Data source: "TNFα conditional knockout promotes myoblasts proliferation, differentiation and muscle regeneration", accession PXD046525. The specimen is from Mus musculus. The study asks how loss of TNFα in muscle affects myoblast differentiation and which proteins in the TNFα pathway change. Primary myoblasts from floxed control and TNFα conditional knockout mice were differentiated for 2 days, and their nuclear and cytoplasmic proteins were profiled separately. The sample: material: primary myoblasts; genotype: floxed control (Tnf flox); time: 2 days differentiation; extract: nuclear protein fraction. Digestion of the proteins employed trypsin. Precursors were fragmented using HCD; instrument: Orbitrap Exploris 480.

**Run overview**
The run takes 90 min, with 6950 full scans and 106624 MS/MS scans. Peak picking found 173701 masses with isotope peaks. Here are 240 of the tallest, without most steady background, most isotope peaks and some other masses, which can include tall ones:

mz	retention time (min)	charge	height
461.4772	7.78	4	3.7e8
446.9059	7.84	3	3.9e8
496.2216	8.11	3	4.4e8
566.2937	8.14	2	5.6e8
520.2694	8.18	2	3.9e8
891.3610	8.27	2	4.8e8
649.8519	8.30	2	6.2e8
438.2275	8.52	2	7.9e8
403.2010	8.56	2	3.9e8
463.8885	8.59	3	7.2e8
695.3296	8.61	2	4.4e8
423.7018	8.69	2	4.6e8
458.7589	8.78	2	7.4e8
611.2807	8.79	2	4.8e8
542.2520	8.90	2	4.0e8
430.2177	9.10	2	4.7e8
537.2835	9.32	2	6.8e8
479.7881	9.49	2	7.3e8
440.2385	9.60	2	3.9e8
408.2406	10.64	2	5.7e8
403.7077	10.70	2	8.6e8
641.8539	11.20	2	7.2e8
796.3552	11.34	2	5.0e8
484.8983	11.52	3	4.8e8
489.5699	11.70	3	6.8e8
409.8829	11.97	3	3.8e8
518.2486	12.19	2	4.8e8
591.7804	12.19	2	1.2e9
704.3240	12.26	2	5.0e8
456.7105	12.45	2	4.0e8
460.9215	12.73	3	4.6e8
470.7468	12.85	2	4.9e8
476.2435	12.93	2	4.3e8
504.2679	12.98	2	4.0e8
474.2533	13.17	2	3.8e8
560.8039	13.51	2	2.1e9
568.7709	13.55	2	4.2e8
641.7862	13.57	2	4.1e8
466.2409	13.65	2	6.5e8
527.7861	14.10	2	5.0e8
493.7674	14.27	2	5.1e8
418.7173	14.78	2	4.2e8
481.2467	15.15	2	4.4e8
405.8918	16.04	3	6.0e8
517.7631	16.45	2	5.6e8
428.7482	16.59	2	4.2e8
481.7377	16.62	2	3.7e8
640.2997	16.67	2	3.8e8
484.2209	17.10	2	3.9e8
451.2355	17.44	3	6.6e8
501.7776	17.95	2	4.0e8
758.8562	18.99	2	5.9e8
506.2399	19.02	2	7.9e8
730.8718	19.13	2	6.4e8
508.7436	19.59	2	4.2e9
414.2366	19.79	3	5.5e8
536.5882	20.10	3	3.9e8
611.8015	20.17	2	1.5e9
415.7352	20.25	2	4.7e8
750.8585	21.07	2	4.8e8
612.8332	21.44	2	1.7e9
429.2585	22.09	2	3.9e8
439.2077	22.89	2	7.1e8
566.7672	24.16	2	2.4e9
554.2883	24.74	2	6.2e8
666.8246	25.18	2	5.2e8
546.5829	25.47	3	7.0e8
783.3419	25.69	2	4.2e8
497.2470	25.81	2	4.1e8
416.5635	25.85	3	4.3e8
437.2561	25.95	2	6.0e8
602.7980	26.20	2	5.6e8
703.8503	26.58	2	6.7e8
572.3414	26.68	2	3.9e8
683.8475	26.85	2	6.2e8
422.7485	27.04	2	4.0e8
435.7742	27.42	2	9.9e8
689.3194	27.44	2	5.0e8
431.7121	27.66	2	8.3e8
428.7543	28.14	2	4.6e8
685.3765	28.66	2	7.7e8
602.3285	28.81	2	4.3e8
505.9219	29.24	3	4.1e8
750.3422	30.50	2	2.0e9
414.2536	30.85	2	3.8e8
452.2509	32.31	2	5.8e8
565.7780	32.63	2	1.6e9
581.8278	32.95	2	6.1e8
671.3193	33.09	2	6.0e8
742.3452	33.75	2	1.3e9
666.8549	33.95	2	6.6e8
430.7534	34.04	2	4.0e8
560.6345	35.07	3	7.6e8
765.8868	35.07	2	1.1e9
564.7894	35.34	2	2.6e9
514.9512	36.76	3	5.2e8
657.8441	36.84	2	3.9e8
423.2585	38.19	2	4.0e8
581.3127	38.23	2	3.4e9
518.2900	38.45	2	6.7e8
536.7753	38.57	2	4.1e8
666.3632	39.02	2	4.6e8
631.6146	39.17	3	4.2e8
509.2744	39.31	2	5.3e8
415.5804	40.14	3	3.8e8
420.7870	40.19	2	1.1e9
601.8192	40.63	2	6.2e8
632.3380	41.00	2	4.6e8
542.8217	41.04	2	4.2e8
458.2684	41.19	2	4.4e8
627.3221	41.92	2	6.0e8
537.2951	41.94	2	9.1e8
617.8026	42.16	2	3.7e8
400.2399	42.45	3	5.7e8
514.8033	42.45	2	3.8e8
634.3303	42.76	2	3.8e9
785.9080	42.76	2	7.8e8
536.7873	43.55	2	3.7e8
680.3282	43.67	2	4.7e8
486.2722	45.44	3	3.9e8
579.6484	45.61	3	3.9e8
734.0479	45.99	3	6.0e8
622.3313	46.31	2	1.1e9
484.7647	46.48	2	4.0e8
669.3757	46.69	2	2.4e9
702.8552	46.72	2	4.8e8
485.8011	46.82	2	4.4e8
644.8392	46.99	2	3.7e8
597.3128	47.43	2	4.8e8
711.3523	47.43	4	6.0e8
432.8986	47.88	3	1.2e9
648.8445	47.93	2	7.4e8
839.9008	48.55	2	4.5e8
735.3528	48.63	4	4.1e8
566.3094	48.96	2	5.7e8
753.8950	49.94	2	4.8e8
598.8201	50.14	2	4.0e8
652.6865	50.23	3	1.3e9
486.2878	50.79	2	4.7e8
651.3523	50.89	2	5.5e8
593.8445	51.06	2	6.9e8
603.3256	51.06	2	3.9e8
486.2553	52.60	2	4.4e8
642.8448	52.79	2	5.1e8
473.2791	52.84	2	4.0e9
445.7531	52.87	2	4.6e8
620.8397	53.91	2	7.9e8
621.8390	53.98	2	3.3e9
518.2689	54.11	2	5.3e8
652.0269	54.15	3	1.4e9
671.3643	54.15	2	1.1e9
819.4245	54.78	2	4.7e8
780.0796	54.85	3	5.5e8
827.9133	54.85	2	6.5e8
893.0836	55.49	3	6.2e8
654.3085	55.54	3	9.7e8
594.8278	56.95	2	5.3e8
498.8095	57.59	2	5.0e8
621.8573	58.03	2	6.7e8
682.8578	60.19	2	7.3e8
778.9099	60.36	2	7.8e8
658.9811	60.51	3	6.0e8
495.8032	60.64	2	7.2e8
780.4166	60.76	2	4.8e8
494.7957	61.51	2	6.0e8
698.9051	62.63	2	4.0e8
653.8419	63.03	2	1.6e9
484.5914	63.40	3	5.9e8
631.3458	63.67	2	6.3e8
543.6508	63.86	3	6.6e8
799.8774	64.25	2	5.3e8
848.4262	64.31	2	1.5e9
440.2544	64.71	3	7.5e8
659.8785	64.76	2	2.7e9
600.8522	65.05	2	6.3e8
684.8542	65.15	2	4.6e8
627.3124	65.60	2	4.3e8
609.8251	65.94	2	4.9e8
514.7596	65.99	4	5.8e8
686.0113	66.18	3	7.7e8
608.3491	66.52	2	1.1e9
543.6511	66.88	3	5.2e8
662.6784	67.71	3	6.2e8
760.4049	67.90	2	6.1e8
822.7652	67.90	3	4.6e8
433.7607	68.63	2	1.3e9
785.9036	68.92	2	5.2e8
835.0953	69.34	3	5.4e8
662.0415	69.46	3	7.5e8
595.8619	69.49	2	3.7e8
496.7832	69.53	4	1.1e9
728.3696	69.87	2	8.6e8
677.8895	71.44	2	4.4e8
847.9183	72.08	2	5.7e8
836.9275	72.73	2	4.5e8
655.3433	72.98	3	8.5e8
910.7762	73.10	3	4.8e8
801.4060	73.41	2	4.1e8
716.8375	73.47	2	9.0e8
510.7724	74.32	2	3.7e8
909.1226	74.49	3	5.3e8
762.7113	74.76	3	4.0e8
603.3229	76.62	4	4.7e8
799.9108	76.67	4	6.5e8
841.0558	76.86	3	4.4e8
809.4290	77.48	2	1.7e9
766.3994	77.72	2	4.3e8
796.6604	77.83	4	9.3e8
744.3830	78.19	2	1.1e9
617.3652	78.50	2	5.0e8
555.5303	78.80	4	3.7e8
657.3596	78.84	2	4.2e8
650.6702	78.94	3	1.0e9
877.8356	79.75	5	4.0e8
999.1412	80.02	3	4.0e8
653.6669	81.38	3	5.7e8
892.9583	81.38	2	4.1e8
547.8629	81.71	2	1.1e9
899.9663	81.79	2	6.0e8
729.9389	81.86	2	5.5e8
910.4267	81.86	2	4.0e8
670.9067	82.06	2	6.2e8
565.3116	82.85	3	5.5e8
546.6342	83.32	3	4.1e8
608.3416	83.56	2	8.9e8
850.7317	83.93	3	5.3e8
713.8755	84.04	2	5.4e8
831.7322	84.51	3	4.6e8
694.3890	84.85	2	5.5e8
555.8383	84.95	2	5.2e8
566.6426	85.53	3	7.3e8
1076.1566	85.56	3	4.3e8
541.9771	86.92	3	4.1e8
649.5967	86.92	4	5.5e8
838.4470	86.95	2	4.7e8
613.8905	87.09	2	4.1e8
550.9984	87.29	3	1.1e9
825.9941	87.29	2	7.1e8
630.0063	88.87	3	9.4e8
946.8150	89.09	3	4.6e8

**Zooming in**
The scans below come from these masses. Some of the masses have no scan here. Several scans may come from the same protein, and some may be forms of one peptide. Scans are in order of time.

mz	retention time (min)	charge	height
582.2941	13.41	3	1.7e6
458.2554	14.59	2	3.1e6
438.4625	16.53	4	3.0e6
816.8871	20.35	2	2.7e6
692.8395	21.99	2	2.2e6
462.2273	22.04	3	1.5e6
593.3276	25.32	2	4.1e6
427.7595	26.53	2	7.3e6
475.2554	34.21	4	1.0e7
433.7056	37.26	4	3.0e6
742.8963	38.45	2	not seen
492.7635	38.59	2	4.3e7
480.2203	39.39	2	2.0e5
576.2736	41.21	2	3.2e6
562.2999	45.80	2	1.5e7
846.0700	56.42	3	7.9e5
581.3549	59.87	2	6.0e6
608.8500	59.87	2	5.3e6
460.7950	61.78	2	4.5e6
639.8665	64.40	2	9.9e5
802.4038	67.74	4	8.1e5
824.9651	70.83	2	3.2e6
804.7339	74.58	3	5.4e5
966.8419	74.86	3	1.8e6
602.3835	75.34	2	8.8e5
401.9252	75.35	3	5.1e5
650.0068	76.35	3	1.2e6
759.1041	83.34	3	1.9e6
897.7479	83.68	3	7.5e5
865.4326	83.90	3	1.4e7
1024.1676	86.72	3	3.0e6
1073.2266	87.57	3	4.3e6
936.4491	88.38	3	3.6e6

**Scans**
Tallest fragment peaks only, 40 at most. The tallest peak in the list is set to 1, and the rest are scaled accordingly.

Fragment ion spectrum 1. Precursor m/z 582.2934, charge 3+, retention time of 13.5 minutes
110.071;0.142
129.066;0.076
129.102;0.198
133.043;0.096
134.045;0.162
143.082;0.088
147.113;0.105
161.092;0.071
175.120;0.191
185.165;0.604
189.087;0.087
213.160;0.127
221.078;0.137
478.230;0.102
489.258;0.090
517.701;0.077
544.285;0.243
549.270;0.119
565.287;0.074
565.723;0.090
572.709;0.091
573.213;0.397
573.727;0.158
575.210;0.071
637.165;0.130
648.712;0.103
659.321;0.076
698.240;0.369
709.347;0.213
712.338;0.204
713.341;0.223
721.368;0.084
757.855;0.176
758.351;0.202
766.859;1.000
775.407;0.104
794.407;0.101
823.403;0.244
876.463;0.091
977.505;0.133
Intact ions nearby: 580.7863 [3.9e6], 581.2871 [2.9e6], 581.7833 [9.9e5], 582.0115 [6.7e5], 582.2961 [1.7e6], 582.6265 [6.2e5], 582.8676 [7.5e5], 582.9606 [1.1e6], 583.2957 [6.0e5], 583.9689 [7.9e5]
Assignment: VIDTNDHRPQFSTSK
Assignment confidence: 90%
Close rivals: n/a
Source protein: FAT atypical cadherin 1 (Fat1, A0A1L1SQU7)
Peak assignments: 766.86 is y13++, 185.17 is a2, 823.40 is y14++, 544.29 is y9++, 709.35 is y12++, 758.35 is y13-NH3++, 129.10 is y1-H2O, 757.86 is y13-H2O++, 110.07 is imm(H), 213.16 is b2, 549.27 is y14+++, 147.11 is y1, 794.41 is y7, 189.09 is internal ST, 161.09 is internal ST-CO

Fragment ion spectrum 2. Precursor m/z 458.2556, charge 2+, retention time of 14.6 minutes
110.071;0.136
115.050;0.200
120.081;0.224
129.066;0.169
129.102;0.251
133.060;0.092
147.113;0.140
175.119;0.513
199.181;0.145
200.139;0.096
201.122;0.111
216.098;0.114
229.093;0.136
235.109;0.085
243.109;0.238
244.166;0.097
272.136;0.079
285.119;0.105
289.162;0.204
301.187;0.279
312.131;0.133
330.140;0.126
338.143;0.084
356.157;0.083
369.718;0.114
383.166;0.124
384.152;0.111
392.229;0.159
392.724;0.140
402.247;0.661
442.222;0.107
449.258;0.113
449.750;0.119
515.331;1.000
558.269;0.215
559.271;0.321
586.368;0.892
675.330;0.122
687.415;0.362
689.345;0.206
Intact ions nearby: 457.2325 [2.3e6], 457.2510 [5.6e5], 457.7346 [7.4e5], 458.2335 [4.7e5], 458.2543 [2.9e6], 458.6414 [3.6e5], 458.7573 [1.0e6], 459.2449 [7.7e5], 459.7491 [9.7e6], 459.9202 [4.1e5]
Assignment: GGNTAILNR
Assignment confidence: 99%
Close rivals: n/a
Source protein: FAT atypical cadherin 1 (Fat1, A0A1L1SQU7)
Peak assignments: 515.33 is y4, 586.37 is y5, 402.25 is y3, 175.12 is y1, 687.42 is y6, 289.16 is y2, 115.05 is b2, 392.23 is y7-H2O++, 229.09 is b3, 312.13 is b4-H2O, 330.14 is b4, 383.17 is b5-H2O, 216.10 is internal NT, 384.15 is b5-NH3, 272.14 is y2-NH3

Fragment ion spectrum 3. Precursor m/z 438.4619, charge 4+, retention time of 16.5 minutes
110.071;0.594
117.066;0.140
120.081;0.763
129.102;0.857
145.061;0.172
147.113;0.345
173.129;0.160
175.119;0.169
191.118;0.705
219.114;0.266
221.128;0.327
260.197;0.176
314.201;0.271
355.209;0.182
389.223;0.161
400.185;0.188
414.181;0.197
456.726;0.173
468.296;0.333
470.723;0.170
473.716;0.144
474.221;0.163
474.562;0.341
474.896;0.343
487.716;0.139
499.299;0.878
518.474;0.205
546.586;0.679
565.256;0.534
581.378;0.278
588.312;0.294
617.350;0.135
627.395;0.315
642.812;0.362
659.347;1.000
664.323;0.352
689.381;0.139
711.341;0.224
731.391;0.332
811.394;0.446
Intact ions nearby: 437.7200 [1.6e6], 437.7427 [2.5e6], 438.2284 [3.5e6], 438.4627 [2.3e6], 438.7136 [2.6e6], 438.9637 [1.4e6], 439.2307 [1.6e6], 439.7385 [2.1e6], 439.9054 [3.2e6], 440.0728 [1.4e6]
Assignment: ISEHAAHGHFVMC(cam)VR
Assignment confidence: 99%
Close rivals: n/a
Source protein: FAT atypical cadherin 1 (Fat1, A0A1L1SQU7)
Peak assignments: 120.08 is imm(F), 546.59 is y14+++, 110.07 is imm(H), 565.26 is y4, 811.39 is y6, 642.81 is y11++, 664.32 is y5, 474.90 is y12+++ isotope, 474.56 is y12+++, 711.34 is y12++, 470.72 is b9++, 175.12 is y1, 173.13 is a2

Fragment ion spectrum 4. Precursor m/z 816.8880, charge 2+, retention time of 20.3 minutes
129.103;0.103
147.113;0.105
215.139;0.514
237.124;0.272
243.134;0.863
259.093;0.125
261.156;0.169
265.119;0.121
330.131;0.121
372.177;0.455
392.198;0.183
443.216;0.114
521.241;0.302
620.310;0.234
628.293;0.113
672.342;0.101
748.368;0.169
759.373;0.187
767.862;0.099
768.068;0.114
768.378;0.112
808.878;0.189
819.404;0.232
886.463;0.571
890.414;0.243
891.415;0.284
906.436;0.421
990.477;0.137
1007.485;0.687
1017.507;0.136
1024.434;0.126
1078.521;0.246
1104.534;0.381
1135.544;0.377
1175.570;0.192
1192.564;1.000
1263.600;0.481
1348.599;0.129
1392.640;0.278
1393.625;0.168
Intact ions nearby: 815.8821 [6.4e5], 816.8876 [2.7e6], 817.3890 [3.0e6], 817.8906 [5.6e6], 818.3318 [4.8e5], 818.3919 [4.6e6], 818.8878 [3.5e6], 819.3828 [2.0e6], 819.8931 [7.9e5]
Assignment: VSVDENVMSTHSTAR
Assignment confidence: 60%
Close rivals: n/a
Source protein: FAT atypical cadherin 1 (Fat1, A0A1L1SQU7), if the peptide is right
Peak assignments: 890.41 is y8, 759.37 is y7, 672.34 is y6

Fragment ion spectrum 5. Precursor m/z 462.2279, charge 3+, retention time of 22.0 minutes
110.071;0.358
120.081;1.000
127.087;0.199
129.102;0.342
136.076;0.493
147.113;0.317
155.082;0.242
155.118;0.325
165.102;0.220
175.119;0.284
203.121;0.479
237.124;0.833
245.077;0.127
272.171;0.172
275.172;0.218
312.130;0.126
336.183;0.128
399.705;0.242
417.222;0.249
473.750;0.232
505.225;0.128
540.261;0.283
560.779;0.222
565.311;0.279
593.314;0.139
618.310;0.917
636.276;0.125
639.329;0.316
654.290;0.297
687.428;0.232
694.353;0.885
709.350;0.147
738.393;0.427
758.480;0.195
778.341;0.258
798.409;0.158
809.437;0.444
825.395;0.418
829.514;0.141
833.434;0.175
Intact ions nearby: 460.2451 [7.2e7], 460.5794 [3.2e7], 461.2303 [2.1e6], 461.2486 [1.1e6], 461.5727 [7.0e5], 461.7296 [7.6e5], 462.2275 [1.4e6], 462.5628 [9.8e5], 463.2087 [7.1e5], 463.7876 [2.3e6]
Assignment: TYSSHAVVMYAR
Assignment confidence: 99%
Close rivals: n/a
Source protein: FAT atypical cadherin 1 (Fat1, A0A1L1SQU7)
Peak assignments: 237.12 is a2, 136.08 is imm(Y), 809.44 is y7, 738.39 is y6, 110.07 is imm(H), 639.33 is y5, 175.12 is y1, 540.26 is y4, 473.75 is y8++, 560.78 is y10++, 312.13 is internal SSH

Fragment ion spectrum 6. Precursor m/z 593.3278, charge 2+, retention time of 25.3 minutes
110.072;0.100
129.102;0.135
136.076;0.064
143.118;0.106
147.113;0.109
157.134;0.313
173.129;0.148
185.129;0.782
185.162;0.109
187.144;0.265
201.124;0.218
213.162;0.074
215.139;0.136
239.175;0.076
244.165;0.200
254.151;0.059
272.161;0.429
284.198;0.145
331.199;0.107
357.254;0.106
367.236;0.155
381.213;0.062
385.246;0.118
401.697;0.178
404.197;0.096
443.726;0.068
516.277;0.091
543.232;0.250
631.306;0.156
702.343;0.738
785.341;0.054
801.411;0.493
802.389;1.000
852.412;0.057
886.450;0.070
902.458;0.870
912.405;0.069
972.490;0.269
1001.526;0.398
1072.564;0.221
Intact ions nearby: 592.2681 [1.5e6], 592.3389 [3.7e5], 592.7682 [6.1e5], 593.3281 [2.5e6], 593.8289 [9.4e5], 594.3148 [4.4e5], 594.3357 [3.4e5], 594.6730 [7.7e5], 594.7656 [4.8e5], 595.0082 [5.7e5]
Assignment: IAVTVADNASPK
Assignment confidence: 99%
Close rivals: n/a
Source protein: FAT atypical cadherin 1 (Fat1, A0A1L1SQU7)
Peak assignments: 902.46 is y9, 185.13 is b2, 702.34 is y7, 801.41 is y8, 272.16 is internal AVT, 1001.53 is y10, 157.13 is a2, 1072.56 is y11, 201.12 is internal VT, 244.17 is y2, 631.31 is y6, 367.24 is b4-H2O, 173.13 is internal VT-CO, 284.20 is b3, 129.10 is y1-H2O, 385.25 is b4, 147.11 is y1, 331.20 is y3, 516.28 is y5, 254.15 is internal AVT-H2O

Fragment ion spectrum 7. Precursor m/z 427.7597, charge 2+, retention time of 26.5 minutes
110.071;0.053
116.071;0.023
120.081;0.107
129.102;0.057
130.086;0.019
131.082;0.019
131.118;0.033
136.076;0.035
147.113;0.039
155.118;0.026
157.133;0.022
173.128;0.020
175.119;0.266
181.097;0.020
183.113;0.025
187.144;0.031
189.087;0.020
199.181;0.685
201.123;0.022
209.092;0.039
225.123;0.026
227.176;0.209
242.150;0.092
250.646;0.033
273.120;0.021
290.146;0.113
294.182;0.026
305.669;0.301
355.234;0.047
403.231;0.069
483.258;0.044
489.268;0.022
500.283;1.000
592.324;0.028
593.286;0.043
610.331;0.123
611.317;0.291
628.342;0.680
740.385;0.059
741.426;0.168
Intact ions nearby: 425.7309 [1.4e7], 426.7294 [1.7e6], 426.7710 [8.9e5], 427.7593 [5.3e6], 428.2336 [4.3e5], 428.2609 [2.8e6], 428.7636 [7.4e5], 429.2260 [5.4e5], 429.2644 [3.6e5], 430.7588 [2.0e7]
Assignment: IIQPLDR
Assignment confidence: 99%
Close rivals: n/a
Source protein: FAT atypical cadherin 1 (Fat1, A0A1L1SQU7)
Peak assignments: 500.28 is y4, 199.18 is a2, 628.34 is y5, 305.67 is y5-H2O++, 611.32 is y5-NH3, 175.12 is y1, 227.18 is b2, 741.43 is y6, 610.33 is y5-H2O, 290.15 is y2, 242.15 is internal IQ, 403.23 is y3, 355.23 is b3, 483.26 is y4-NH3, 250.65 is y4++, 273.12 is y2-NH3

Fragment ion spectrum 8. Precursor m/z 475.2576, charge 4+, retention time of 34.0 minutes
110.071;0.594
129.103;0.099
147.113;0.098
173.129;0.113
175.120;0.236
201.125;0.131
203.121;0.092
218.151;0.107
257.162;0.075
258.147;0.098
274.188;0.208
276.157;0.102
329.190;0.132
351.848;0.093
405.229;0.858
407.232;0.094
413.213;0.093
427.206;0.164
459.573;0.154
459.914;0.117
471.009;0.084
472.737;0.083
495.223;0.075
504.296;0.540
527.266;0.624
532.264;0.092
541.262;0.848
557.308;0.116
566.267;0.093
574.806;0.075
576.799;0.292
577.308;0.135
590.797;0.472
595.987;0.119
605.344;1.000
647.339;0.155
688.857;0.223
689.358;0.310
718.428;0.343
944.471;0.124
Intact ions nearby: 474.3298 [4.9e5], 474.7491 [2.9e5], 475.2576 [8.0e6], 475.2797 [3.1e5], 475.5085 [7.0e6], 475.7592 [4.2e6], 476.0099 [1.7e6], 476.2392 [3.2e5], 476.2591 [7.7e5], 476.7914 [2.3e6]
Assignment: LDHEAIHQHVLTVMVR
Assignment confidence: 99%
Close rivals: n/a
Source protein: FAT atypical cadherin 1 (Fat1, A0A1L1SQU7)
Peak assignments: 605.34 is y5, 405.23 is y3, 541.26 is b9++, 110.07 is imm(H), 504.30 is y4, 590.80 is b10++, 718.43 is y6, 689.36 is b12-NH3++, 175.12 is y1, 688.86 is b12-H2O++, 274.19 is y2, 647.34 is b11++, 201.13 is a2, 944.47 is b8, 557.31 is y14+++, 407.23 is y10+++, 566.27 is b5, 532.26 is b9-H2O++, 203.12 is y3++, 471.01 is parent-NH3++++, 472.74 is b8++, 257.16 is y2-NH3, 495.22 is b4

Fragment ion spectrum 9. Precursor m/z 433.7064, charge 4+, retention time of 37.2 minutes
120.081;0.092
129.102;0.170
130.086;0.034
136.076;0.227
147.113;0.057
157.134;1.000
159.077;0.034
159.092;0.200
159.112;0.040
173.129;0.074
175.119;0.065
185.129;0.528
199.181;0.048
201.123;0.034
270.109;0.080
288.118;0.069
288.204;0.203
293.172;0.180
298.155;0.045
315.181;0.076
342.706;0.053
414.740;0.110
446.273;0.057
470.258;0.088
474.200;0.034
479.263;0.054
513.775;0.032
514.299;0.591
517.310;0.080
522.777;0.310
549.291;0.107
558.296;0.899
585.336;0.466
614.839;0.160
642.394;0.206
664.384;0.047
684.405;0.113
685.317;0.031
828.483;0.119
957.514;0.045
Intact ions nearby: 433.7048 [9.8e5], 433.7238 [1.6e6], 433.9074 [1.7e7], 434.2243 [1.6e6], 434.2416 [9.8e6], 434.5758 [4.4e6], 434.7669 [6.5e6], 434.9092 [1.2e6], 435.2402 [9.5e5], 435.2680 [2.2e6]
Assignment: YSLLDHGEGHFDVDK
Assignment confidence: 60%
Close rivals: n/a
Source protein: FAT atypical cadherin 1 (Fat1, A0A1L1SQU7), if the peptide is right
Peak assignments: 136.08 is imm(Y), 129.10 is y1-H2O, 120.08 is imm(F), 147.11 is y1, 130.09 is y1-NH3

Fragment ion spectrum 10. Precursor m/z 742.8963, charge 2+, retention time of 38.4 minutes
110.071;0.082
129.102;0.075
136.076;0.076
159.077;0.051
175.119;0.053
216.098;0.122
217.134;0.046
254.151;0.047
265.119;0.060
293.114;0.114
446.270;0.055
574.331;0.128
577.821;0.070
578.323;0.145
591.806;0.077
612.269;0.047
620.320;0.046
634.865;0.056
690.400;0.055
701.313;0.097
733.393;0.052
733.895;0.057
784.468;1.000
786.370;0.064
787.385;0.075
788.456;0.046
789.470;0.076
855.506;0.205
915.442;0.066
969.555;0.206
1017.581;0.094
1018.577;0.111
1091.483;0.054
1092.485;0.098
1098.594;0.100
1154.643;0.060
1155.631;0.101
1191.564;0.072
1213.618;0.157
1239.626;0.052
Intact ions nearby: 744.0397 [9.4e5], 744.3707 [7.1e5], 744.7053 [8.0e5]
Assignment: ASIDENAPIGAAVTR
Assignment confidence: 90%
Close rivals: n/a
Source protein: FAT atypical cadherin 1 (Fat1, A0A1L1SQU7)
Peak assignments: 784.47 is y8, 969.56 is y10, 855.51 is y9, 1213.62 is y12, 574.33 is y6, 1098.59 is y11, 701.31 is b7, 446.27 is y4, 175.12 is y1, 159.08 is b2, 612.27 is b6-H2O, 254.15 is b3-H2O

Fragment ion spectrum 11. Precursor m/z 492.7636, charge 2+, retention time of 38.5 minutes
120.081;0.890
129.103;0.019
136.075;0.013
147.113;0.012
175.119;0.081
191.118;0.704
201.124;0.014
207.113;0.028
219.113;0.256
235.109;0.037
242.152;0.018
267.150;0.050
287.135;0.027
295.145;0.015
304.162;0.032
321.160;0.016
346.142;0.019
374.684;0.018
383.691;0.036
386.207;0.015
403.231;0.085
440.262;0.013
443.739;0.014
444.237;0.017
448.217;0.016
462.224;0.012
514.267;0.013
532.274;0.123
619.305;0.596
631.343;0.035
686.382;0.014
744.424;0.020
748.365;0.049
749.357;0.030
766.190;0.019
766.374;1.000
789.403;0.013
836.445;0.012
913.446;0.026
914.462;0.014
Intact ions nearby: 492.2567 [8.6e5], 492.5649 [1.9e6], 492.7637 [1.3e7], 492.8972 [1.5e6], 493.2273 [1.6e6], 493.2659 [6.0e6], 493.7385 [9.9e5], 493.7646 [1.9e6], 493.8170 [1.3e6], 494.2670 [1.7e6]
Assignment: none found
Seems to contain ions of: AFFSEVER, charge 2, m/z 492.74; its peaks: 175.12 is y1, 219.11 is b2, 304.16 is y2, 403.23 is y3, 532.27 is y4, 619.31 is y5, 766.37 is y6, 913.45 is y7

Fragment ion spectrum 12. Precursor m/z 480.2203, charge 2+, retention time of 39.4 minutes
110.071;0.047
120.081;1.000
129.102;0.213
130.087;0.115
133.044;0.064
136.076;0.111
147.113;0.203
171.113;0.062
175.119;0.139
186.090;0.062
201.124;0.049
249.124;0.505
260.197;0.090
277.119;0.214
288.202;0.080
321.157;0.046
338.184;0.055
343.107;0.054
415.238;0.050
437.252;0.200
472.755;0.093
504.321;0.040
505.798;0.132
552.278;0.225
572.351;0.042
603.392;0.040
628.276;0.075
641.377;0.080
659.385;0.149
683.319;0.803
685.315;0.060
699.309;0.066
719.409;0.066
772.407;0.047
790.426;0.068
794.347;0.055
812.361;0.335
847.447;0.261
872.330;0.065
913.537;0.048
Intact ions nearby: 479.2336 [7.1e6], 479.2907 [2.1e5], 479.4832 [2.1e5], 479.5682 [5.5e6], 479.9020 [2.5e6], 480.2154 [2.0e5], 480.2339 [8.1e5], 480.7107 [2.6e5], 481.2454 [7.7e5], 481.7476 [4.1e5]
Assignment: FEMDVYR
Assignment confidence: 99%
Close rivals: n/a
Source protein: FAT atypical cadherin 1 (Fat1, A0A1L1SQU7)
Peak assignments: 120.08 is imm(F), 683.32 is y5, 249.12 is a2, 812.36 is y6, 552.28 is y4, 277.12 is b2, 437.25 is y3, 175.12 is y1, 136.08 is imm(Y), 338.18 is y2, 794.35 is y6-H2O, 321.16 is y2-NH3

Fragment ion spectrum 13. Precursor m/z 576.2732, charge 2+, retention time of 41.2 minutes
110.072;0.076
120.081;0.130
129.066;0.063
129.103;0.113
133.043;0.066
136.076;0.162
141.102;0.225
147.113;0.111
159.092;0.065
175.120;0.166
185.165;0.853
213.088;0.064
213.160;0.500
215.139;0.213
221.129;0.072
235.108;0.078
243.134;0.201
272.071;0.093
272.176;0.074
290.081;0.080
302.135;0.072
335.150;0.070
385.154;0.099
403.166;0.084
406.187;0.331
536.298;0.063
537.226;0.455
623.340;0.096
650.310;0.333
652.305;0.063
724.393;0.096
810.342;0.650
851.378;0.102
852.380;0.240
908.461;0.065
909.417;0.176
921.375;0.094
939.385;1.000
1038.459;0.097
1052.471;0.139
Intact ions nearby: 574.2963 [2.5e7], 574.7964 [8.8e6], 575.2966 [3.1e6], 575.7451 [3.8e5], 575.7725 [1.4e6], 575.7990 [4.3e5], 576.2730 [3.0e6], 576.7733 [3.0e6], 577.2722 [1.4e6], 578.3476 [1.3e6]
Assignment: VLEC(cam)LMAC(cam)R
Assignment confidence: 99%
Close rivals: n/a
Source protein: Integrator complex subunit 13 (IntS13, Q8QZV7)
Peak assignments: 939.39 is y7, 185.17 is a2, 810.34 is y6, 213.16 is b2, 537.23 is y4, 650.31 is y5, 406.19 is y3, 215.14 is internal LE-CO, 243.13 is internal LE, 175.12 is y1, 1052.47 is y8, 385.15 is internal LEC(cam)-H2O, 921.38 is y7-H2O, 272.07 is internal EC(cam)-H2O, 403.17 is internal LEC(cam), 290.08 is internal EC(cam), 335.15 is y2, 133.04 is imm(C(cam))

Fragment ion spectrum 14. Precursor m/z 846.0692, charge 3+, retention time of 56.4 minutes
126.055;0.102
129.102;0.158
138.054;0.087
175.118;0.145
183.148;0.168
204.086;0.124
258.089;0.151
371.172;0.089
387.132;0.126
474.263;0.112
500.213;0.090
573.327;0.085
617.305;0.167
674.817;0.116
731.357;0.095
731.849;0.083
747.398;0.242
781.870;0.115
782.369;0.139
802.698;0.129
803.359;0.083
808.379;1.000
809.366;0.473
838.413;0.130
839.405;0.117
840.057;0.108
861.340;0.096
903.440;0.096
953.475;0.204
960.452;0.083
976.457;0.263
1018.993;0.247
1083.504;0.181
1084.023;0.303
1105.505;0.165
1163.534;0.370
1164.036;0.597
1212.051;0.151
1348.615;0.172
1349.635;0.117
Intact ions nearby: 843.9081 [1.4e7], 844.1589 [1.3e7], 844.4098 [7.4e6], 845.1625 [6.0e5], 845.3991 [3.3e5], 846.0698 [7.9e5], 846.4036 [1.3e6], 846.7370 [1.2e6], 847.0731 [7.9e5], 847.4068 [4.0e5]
Assignment: LPC(cam)EMTELTIDKENDSSVAIDR
Assignment confidence: 99%
Close rivals: n/a
Source protein: DNA-directed RNA polymerase I subunit RPA1 (Polr1a, O35134)
Peak assignments: 1164.04 is y20++ isotope, 1163.53 is y20++, 976.46 is y9, 1018.99 is y18++, 747.40 is y7, 953.48 is y17++, 1083.50 is y19++, 1348.62 is y12, 183.15 is a2, 617.31 is y11++, 1105.51 is y10, 258.09 is internal PC(cam), 1212.05 is y21++, 175.12 is y1, 782.37 is y14++ isotope, 838.41 is y15++, 387.13 is internal PC(cam)E, 674.82 is y12++, 781.87 is y14++, 474.26 is y4, 840.06 is parent-H2O+++, 861.34 is b7, 731.36 is y13++, 500.21 is b4, 371.17 is b3, 573.33 is y5

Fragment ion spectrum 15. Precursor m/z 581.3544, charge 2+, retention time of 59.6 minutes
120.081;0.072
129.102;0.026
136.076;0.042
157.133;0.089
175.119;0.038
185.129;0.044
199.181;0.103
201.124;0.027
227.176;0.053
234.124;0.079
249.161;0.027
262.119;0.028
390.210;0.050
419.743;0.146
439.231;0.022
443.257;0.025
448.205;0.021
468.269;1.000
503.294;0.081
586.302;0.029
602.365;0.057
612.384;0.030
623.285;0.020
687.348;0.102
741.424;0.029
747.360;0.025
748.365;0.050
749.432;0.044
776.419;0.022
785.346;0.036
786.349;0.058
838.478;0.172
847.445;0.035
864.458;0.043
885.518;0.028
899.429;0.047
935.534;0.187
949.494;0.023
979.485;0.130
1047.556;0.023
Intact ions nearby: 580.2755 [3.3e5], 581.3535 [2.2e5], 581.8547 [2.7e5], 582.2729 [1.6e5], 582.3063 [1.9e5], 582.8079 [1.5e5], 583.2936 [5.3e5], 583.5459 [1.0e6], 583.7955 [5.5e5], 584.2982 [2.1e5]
Assignment: ILPPEVQLPR
Assignment confidence: 99%
Close rivals: n/a
Source protein: FAT atypical cadherin 1 (Fat1, A0A1L1SQU7)
Peak assignments: 468.27 is y8++, 935.53 is y8, 838.48 is y7, 419.74 is y7++, 199.18 is a2, 227.18 is b2, 175.12 is y1, 612.38 is y5, 741.42 is y6
Another precursor seems to contribute: ALDDFVLGSAR, charge 2, m/z 582.31; its peaks: 185.13 is b2, 390.21 is y4, 503.29 is y5, 602.37 is y6, 749.43 is y7, 864.46 is y8, 979.49 is y9

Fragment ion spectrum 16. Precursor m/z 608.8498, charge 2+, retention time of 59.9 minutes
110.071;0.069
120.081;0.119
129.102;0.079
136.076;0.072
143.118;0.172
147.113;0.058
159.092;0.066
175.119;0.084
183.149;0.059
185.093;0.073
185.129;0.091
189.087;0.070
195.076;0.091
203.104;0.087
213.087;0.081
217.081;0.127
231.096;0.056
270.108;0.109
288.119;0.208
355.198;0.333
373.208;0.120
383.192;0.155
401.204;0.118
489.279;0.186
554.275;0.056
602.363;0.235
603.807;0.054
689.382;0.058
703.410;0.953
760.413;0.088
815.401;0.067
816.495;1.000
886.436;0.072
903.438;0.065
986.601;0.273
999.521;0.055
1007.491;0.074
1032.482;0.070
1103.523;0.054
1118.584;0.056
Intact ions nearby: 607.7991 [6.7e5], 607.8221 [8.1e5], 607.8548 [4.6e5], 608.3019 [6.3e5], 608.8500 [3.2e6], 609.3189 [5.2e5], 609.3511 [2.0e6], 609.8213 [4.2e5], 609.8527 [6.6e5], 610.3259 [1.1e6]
Assignment: ETGIITLSNLR
Assignment confidence: 99%
Close rivals: n/a
Source protein: FAT atypical cadherin 1 (Fat1, A0A1L1SQU7)
Peak assignments: 816.50 is y7, 703.41 is y6, 986.60 is y9, 602.36 is y5, 288.12 is b3, 489.28 is y4, 383.19 is b4-H2O, 373.21 is a4, 401.20 is b4, 270.11 is b3-H2O, 203.10 is a2, 175.12 is y1, 213.09 is b2-H2O, 231.10 is b2

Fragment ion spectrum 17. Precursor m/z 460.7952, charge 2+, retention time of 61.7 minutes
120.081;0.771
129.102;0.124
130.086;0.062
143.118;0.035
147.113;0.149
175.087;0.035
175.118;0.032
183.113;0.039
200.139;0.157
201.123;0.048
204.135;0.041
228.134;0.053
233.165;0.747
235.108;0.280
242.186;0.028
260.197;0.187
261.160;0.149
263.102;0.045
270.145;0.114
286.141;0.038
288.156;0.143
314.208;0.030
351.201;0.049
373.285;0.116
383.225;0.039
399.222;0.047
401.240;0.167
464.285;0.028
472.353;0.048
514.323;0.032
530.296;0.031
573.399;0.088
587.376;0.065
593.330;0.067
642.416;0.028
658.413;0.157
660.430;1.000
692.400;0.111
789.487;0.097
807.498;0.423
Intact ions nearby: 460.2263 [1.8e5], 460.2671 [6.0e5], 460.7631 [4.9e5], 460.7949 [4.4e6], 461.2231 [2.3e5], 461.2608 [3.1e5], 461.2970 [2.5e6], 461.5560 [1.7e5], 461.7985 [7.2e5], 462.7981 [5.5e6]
Assignment: LFSTVLLK
Assignment confidence: 99%
Close rivals: n/a
Source protein: FAT atypical cadherin 1 (Fat1, A0A1L1SQU7)
Peak assignments: 660.43 is y6, 120.08 is imm(F), 233.17 is a2, 807.50 is y7, 235.11 is internal FS, 260.20 is y2, 401.24 is internal STVL, 261.16 is b2, 147.11 is y1, 288.16 is internal STV, 129.10 is y1-H2O, 373.29 is y3, 270.15 is internal STV-H2O, 789.49 is y7-H2O, 573.40 is y5, 130.09 is y1-NH3, 472.35 is y4, 201.12 is internal TV, 183.11 is internal TV-H2O, 530.30 is b5-H2O, 314.21 is internal TVL, 242.19 is y2-H2O, 642.42 is y6-H2O

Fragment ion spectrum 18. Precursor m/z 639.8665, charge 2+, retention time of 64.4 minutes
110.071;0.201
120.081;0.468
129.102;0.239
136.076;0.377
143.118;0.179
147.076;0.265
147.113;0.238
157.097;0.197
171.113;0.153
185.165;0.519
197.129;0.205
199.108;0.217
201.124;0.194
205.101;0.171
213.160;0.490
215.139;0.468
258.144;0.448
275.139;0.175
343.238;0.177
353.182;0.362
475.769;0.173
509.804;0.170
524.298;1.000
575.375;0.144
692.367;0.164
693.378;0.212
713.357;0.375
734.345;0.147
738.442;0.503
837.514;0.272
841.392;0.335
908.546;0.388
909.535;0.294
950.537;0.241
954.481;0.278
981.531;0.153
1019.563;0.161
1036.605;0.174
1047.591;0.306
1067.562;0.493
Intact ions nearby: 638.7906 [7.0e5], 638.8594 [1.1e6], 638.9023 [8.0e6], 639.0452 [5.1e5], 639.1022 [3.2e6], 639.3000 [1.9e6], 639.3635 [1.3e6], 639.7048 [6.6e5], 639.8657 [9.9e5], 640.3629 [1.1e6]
Assignment: ELQAVYTLTLK
Assignment confidence: 90%
Close rivals: n/a
Source protein: FAT atypical cadherin 1 (Fat1, A0A1L1SQU7)
Peak assignments: 738.44 is y6, 215.14 is a2, 908.55 is y8, 136.08 is imm(Y), 353.18 is b3-H2O, 837.51 is y7, 129.10 is y1-H2O, 147.11 is y1, 343.24 is y3-H2O, 1036.61 is y9, 509.80 is y9-H2O++, 575.38 is y5

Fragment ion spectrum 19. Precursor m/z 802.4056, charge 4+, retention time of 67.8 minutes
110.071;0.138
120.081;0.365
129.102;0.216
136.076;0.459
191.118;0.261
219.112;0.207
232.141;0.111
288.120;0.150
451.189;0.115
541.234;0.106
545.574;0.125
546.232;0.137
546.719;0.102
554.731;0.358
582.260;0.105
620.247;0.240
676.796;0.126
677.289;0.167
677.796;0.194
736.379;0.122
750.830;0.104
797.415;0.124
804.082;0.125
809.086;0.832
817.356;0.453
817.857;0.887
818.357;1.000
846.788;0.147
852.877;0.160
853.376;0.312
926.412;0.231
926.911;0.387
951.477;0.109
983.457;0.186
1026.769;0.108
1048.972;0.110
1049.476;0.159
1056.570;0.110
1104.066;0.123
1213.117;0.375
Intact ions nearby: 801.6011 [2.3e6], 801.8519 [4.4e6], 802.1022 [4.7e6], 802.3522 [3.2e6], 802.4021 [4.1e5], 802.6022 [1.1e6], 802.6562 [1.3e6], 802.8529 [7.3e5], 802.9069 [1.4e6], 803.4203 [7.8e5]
Assignment: AFYSAEIPENIQMHSPVVHIQANSPEGLK
Assignment confidence: 60%
Close rivals: n/a
Source protein: FAT atypical cadherin 1 (Fat1, A0A1L1SQU7), if the peptide is right
Peak assignments: 809.09 is y22+++, 136.08 is imm(Y), 1213.12 is y22++, 120.08 is imm(F), 191.12 is a2, 129.10 is y1-H2O, 219.11 is b2, 288.12 is internal SAE, 846.79 is y23+++, 110.07 is imm(H), 797.42 is y8-H2O, 451.19 is b4-H2O, 1056.57 is y10

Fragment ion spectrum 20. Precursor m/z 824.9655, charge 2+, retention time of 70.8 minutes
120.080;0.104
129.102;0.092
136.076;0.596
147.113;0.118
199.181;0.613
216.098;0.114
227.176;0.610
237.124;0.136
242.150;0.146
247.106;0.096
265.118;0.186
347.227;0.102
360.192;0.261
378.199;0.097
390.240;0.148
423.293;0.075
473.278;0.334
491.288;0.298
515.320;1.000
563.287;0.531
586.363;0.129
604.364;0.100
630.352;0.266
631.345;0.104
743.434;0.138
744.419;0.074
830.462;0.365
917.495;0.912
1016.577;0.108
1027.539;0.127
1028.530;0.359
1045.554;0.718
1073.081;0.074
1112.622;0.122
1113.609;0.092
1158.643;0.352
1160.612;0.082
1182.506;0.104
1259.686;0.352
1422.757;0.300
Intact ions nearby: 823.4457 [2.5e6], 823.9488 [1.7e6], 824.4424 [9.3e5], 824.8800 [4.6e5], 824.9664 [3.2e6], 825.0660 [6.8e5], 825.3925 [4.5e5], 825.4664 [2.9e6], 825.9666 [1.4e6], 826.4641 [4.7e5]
Assignment: LIYTLQSSIDPASLK
Assignment confidence: 99%
Close rivals: n/a
Source protein: FAT atypical cadherin 1 (Fat1, A0A1L1SQU7)
Peak assignments: 515.32 is y5, 917.50 is y9, 1045.55 is y10, 199.18 is a2, 227.18 is b2, 136.08 is imm(Y), 830.46 is y8, 1028.53 is y10-NH3, 1259.69 is y12, 1158.64 is y11, 473.28 is b4-H2O, 1422.76 is y13, 491.29 is b4, 630.35 is y6, 265.12 is internal YT, 390.24 is b3, 242.15 is internal LQ, 743.43 is y7, 237.12 is internal YT-CO, 586.36 is b5-H2O, 1027.54 is y10-H2O, 147.11 is y1, 216.10 is internal QS, 347.23 is y3, 247.11 is internal YT-H2O, 129.10 is y1-H2O

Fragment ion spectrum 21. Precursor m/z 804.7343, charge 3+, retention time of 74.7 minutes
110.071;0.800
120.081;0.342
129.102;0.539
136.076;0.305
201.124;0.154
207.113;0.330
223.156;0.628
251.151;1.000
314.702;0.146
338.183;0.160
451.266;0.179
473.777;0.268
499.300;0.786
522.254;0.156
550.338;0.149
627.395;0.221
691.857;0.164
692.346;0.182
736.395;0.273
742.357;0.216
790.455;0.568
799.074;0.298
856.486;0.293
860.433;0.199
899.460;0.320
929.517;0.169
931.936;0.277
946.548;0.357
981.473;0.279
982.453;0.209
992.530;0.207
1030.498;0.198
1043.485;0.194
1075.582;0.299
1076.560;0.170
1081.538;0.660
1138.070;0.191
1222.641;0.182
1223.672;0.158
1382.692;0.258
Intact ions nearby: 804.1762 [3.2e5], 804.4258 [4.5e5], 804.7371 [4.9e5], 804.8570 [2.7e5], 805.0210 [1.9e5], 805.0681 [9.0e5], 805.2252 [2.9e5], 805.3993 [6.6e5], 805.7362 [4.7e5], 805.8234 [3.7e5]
Assignment: HLSLVADYMC(cam)FEGVYKPLNR
Assignment confidence: 99%
Close rivals: n/a
Source protein: DNA-directed RNA polymerase I subunit RPA1 (Polr1a, O35134)
Peak assignments: 251.15 is b2, 110.07 is imm(H), 499.30 is y4, 1081.54 is y18++, 223.16 is a2, 790.46 is y6, 946.55 is y8, 120.08 is imm(F), 899.46 is b8, 136.08 is imm(Y), 1075.58 is y9, 981.47 is y16++, 931.94 is y15++, 736.40 is b7, 473.78 is y8++, 1382.69 is y11, 627.40 is y5, 1030.50 is b9, 1138.07 is y19++, 1222.64 is y10, 692.35 is y17+++, 451.27 is b4, 929.52 is y8-NH3, 691.86 is y11++, 338.18 is b3, 201.12 is internal LS, 550.34 is b5

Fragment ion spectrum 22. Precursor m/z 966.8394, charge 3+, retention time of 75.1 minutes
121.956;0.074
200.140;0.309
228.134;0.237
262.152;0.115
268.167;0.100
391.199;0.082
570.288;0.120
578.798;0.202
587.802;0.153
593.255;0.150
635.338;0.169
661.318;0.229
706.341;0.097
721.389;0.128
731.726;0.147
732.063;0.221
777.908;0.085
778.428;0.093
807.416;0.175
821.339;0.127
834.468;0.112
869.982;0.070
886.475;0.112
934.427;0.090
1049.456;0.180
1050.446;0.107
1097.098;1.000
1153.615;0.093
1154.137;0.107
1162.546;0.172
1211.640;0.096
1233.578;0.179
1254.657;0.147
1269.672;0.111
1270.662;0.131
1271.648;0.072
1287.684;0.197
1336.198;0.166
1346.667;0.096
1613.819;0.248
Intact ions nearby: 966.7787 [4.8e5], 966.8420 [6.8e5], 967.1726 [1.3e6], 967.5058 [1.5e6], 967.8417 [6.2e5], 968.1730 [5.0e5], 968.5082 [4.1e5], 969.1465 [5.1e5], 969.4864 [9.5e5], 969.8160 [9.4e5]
Assignment: NIYSDIPPQVPVRPISYTPSIPSDSR
Assignment confidence: 60%
Close rivals: n/a
Source protein: FAT atypical cadherin 1 (Fat1, A0A1L1SQU7), if the peptide is right
Peak assignments: 1097.10 is y20++, 200.14 is a2, 228.13 is b2, 1336.20 is y24++, 593.26 is b5, 1254.66 is y23++, 262.15 is y2, 886.48 is y16++, 706.34 is b6, 1153.62 is y21++, 391.20 is b3

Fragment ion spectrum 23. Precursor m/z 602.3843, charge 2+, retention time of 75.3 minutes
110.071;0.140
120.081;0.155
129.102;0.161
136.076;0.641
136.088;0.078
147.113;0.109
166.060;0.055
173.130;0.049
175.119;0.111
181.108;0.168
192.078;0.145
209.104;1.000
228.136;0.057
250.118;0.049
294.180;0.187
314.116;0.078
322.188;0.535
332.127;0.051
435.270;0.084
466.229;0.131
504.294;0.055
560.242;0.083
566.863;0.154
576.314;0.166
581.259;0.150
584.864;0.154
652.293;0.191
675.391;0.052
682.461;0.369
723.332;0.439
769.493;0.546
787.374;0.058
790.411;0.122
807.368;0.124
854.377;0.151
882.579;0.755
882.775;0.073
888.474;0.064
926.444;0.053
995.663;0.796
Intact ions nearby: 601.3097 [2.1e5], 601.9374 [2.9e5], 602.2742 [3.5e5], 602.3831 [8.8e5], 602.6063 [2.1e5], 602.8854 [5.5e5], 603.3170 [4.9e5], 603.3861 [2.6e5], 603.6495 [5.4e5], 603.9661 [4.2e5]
Assignment: AHLLSPLALLR
Assignment confidence: 99%
Close rivals: n/a
Source protein: Major facilitator superfamily domain-containing protein 10 (Mfsd10, Q9D2V8)
Peak assignments: 209.10 is b2, 995.66 is y9, 882.58 is y8, 769.49 is y7, 322.19 is b3, 682.46 is y6, 181.11 is a2, 566.86 is y10++, 110.07 is imm(H), 175.12 is y1, 435.27 is b4, 504.29 is b5-H2O

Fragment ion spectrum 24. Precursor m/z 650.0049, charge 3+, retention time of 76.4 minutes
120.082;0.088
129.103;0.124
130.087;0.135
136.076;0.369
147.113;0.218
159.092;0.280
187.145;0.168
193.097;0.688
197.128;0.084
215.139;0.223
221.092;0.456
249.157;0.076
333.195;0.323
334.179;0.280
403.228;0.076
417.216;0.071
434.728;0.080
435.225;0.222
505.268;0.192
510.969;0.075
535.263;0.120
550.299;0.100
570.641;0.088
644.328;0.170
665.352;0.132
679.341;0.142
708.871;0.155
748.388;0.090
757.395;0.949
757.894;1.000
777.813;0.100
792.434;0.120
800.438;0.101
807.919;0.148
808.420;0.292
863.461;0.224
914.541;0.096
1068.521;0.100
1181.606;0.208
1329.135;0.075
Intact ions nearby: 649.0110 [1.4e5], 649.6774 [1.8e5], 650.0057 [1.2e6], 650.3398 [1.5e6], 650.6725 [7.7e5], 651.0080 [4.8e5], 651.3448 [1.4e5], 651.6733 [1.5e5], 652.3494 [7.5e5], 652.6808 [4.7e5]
Assignment: GYLTPSSAQEHLFAIWK
Assignment confidence: 99%
Close rivals: n/a
Source protein: DNA-directed RNA polymerase I subunit RPA1 (Polr1a, O35134)
Peak assignments: 757.89 is y13++ isotope, 757.40 is y13++, 193.10 is a2, 221.09 is b2, 136.08 is imm(Y), 333.20 is y2, 808.42 is b15++, 159.09 is imm(W), 334.18 is b3, 215.14 is internal LT, 435.23 is b4, 147.11 is y1, 644.33 is parent-NH3+++, 187.15 is internal LT-CO, 708.87 is y12++, 807.92 is y14++, 130.09 is y1-NH3, 665.35 is y11++, 129.10 is y1-H2O, 748.39 is y13-H2O++, 120.08 is imm(F), 197.13 is internal LT-H2O, 417.22 is b4-H2O

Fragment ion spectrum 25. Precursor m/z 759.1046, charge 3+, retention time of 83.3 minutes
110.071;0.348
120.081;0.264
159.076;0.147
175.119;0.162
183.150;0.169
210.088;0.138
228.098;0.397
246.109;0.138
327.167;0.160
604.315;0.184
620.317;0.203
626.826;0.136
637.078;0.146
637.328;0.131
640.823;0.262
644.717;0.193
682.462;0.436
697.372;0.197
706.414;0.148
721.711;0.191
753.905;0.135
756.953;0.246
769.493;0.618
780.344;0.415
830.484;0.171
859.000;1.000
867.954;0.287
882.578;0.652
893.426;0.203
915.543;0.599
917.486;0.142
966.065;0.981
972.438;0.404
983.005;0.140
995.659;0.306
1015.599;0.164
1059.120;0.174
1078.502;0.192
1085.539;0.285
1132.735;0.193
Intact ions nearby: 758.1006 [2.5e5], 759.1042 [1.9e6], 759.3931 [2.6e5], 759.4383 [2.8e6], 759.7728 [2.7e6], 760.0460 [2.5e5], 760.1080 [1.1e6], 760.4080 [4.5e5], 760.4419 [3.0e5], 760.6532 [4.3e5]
Against scan 23, the neutral mass is about 1071.54 Da heavier. Shared peaks include scan 23's y1, y6, y7, y8 and y9.
Assignment: ASSVTLGFHTAAHLLSPLALLR
Assignment confidence: 99%
Close rivals: n/a
Source protein: Major facilitator superfamily domain-containing protein 10 (Mfsd10, Q9D2V8)
Peak assignments: 859.00 is y16++, 966.07 is y18++, 882.58 is y8, 769.49 is y7, 915.54 is y17++, 682.46 is y6, 228.10 is b3-H2O, 110.07 is imm(H), 995.66 is y9, 120.08 is imm(F), 640.82 is b13++, 756.95 is y14++, 1059.12 is y20++, 830.48 is y15++, 1015.60 is y19++, 175.12 is y1, 327.17 is b4-H2O, 706.41 is y20+++, 159.08 is b2, 246.11 is b3, 753.91 is b15++

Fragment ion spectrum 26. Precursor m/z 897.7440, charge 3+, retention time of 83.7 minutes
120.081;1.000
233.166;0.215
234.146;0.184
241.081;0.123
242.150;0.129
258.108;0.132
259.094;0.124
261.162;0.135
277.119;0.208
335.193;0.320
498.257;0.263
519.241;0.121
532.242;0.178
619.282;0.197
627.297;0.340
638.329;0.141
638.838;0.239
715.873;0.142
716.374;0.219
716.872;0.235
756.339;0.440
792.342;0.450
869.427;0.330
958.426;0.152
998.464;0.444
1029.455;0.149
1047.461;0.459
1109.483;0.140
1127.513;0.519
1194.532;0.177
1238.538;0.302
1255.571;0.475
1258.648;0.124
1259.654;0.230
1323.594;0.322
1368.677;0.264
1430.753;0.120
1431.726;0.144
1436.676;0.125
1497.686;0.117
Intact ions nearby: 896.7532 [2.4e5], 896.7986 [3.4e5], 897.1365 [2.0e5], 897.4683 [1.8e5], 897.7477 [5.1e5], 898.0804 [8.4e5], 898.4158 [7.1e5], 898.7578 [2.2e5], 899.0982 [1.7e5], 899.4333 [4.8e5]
Assignment: FLEETGDPSAFEIQEELEEYTSK
Assignment confidence: 99%
Close rivals: n/a
Source protein: DNA-directed RNA polymerase I subunit RPA1 (Polr1a, O35134)
Peak assignments: 120.08 is imm(F), 1127.51 is y9, 1255.57 is y10, 1047.46 is b10, 792.34 is b7, 998.46 is y8, 756.34 is y6, 627.30 is y5, 869.43 is y7, 1323.59 is b12, 335.19 is y3, 1238.54 is y10-NH3, 1368.68 is y11, 498.26 is y4, 233.17 is a2, 277.12 is internal FE, 619.28 is y10-H2O++, 234.15 is y2, 532.24 is internal PSAFE, 1194.53 is b11, 958.43 is b9-H2O, 1029.46 is b10-H2O, 1109.48 is y9-H2O, 261.16 is b2, 258.11 is internal QE, 242.15 is internal IQ, 1436.68 is b13, 259.09 is internal EE, 241.08 is internal EE-H2O, 519.24 is b4, 1497.69 is y12

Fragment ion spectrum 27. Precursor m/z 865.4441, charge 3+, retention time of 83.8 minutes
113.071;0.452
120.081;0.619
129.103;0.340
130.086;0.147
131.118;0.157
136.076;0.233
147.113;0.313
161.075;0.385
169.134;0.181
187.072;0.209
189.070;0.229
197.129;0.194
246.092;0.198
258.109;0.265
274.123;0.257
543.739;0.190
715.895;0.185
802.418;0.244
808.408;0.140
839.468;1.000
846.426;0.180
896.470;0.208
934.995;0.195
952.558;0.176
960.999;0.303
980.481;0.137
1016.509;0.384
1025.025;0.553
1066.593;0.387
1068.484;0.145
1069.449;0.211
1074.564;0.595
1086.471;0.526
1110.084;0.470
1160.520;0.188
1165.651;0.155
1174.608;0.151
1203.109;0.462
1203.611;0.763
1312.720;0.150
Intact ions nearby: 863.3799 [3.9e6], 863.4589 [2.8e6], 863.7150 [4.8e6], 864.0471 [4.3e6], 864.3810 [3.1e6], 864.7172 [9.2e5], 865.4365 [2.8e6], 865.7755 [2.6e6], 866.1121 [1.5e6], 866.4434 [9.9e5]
Assignment: VTVEDQNDNAPVFVNLPYYAVVK
Assignment confidence: 90%
Close rivals: n/a
Source protein: FAT atypical cadherin 1 (Fat1, A0A1L1SQU7)
Peak assignments: 839.47 is y7, 120.08 is imm(F), 1086.47 is b10, 1066.59 is y9, 129.10 is y1-H2O, 147.11 is y1, 136.08 is imm(Y), 1069.45 is b10-NH3, 896.47 is y16-NH3++, 952.56 is y8, 1165.65 is y10, 1312.72 is y11, 130.09 is y1-NH3

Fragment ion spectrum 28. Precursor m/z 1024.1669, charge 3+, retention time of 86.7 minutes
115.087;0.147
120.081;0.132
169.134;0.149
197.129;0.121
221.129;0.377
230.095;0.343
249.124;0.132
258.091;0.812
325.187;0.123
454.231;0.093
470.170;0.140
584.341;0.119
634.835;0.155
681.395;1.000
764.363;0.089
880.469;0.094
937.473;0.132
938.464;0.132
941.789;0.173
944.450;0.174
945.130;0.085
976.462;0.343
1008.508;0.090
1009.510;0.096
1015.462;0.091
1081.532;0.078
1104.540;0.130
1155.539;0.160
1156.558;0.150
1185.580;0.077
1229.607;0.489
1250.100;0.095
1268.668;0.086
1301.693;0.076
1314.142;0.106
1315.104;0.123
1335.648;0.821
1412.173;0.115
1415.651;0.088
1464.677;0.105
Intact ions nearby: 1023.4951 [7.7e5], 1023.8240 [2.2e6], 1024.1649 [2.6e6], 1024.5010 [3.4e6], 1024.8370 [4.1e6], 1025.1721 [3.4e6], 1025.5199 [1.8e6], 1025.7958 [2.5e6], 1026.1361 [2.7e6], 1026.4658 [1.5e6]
Assignment: AAPC(cam)PDPSLSVWRPDIYFASVSETFEK as its M+1 isotope
Assignment confidence: 60%
Close rivals: n/a
Source protein: DNA-directed RNA polymerase I subunit RPA1 (Polr1a, O35134), if the peptide is right
Peak assignments: 1335.65 is y23++, 1229.61 is y21++, 1156.56 is b21-H2O++, 115.09 is a2, 470.17 is internal PC(cam)PD, 120.08 is imm(F), 1315.10 is b24-H2O++, 1415.65 is y24++

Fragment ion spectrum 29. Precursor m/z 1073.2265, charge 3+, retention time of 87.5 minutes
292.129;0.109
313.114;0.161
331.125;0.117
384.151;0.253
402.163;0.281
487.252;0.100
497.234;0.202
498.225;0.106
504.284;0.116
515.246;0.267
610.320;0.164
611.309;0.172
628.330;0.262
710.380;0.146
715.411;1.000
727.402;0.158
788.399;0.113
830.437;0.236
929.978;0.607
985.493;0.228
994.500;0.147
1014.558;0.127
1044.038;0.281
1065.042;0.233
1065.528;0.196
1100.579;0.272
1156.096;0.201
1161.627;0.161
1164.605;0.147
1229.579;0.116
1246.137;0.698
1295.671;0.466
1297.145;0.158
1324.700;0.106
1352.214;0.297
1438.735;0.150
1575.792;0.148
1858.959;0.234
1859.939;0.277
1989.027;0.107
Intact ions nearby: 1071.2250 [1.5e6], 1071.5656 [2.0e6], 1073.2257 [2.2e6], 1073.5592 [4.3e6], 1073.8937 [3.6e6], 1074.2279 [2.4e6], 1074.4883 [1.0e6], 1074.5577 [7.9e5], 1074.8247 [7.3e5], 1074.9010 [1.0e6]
Assignment: ESNALLVYQIVEPSVHNYFAIDPTTGAIR
Assignment confidence: 99%
Close rivals: n/a
Source protein: FAT atypical cadherin 1 (Fat1, A0A1L1SQU7)
Peak assignments: 715.41 is y7, 1246.14 is y22++, 929.98 is y17++, 1295.67 is y23++, 1352.21 is y24++, 402.16 is b4, 1044.04 is y19++, 1100.58 is y20++, 515.25 is b5, 628.33 is b6, 384.15 is b4-H2O, 830.44 is y8, 1858.96 is y17, 985.49 is y18-H2O++, 497.23 is b5-H2O, 1156.10 is y21-NH3++, 611.31 is b6-NH3, 610.32 is b6-H2O, 313.11 is b3-H2O, 1161.63 is y11, 727.40 is b7, 1438.74 is y13, 1575.79 is y14, 994.50 is y18++, 1164.61 is y21++, 710.38 is b7-NH3, 1014.56 is y10, 331.13 is b3, 504.28 is internal LVYQ, 788.40 is y14++, 292.13 is internal YQ, 1324.70 is y12, 498.23 is b5-NH3, 487.25 is a5

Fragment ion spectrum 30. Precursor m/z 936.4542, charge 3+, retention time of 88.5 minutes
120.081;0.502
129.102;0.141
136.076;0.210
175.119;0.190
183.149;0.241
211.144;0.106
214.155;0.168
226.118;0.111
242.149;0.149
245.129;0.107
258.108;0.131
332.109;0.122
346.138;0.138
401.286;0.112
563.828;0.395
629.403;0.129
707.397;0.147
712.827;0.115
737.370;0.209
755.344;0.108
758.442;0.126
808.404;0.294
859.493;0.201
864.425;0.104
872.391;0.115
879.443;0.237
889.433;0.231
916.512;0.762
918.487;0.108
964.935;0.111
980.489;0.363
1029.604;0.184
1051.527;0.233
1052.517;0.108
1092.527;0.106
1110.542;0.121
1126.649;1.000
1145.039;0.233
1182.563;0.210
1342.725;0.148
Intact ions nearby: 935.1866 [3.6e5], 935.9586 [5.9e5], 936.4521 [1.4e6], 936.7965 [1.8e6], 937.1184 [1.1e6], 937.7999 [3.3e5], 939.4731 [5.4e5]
Assignment: FSEPFYTYTISEDTPIGTEIDLIR
Assignment confidence: 90%
Close rivals: n/a
Source protein: FAT atypical cadherin 1 (Fat1, A0A1L1SQU7)
Peak assignments: 1126.65 is y10, 916.51 is y8, 120.08 is imm(F), 563.83 is y10++, 183.15 is internal PI-CO, 136.08 is imm(Y), 859.49 is y7, 175.12 is y1, 1029.60 is y9, 1342.73 is y12, 346.14 is b3-H2O, 629.40 is y5, 758.44 is y6, 332.11 is internal SED, 872.39 is b7, 401.29 is y3, 245.13 is internal PF, 211.14 is internal PI

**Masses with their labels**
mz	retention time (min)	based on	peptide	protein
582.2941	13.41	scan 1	VIDTNDHRPQFSTSK	Fat1
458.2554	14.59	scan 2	GGNTAILNR	Fat1
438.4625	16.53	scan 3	ISEHAAHGHFVMC(cam)VR	Fat1
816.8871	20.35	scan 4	VSVDENVMSTHSTAR (uncertain)	Fat1, if the peptide is right
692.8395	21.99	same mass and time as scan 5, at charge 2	TYSSHAVVMYAR	Fat1
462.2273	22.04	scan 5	TYSSHAVVMYAR	Fat1
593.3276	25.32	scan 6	IAVTVADNASPK	Fat1
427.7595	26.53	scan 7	IIQPLDR	Fat1
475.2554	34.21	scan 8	LDHEAIHQHVLTVMVR	Fat1
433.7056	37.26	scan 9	YSLLDHGEGHFDVDK (uncertain)	Fat1, if the peptide is right
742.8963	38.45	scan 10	ASIDENAPIGAAVTR	Fat1
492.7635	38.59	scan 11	no label	-
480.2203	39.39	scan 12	FEMDVYR	Fat1
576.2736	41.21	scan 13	VLEC(cam)LMAC(cam)R	IntS13
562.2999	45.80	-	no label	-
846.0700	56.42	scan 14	LPC(cam)EMTELTIDKENDSSVAIDR	Polr1a
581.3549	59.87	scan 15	ILPPEVQLPR	Fat1
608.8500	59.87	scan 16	ETGIITLSNLR	Fat1
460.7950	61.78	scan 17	LFSTVLLK	Fat1
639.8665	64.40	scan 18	ELQAVYTLTLK	Fat1
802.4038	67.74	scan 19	AFYSAEIPENIQMHSPVVHIQANSPEGLK (uncertain)	Fat1, if the peptide is right
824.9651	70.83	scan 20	LIYTLQSSIDPASLK	Fat1
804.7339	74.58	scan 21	HLSLVADYMC(cam)FEGVYKPLNR	Polr1a
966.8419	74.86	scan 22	NIYSDIPPQVPVRPISYTPSIPSDSR (uncertain)	Fat1, if the peptide is right
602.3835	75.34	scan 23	AHLLSPLALLR	Mfsd10
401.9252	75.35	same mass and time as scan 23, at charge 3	AHLLSPLALLR	Mfsd10
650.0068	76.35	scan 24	GYLTPSSAQEHLFAIWK	Polr1a
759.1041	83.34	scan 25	ASSVTLGFHTAAHLLSPLALLR	Mfsd10
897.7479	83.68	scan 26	FLEETGDPSAFEIQEELEEYTSK	Polr1a
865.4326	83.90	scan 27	VTVEDQNDNAPVFVNLPYYAVVK	Fat1
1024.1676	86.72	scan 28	AAPC(cam)PDPSLSVWRPDIYFASVSETFEK as its M+1 isotope (uncertain)	Polr1a, if the peptide is right
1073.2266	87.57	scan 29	ESNALLVYQIVEPSVHNYFAIDPTTGAIR	Fat1
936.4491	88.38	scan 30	FSEPFYTYTISEDTPIGTEIDLIR	Fat1

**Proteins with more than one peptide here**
- Scans 1, 2, 3, 5, 6, 7, 8, 10, 12, 15, 16, 17, 18, 20, 27, 29 and 30: 17 peptides of FAT atypical cadherin 1 (Fat1, A0A1L1SQU7). These scans cover residues 103-111, 368-374, 471-485, 880-886, 908-915, 1471-1485, 1514-1528, 1545-1560, 1680-1691, 1827-1855, 2094-2116, 2424-2438, 2468-2478, 2718-2751, 3215-3225 and 3886-3897 of its 4645 residues. Scans 4, 9, 19 and 22 may belong here too.
- Scans 14, 21, 24 and 26: 4 peptides of DNA-directed RNA polymerase I subunit RPA1 (Polr1a, O35134). These scans cover residues 145-167, 261-277, 358-379 and 1637-1656 of its 1717 residues. Scan 28 may belong here too.
- Scans 23 and 25: 2 peptides of Major facilitator superfamily domain-containing protein 10 (Mfsd10, Q9D2V8). These scans cover residues 233-254 of its 456 residues.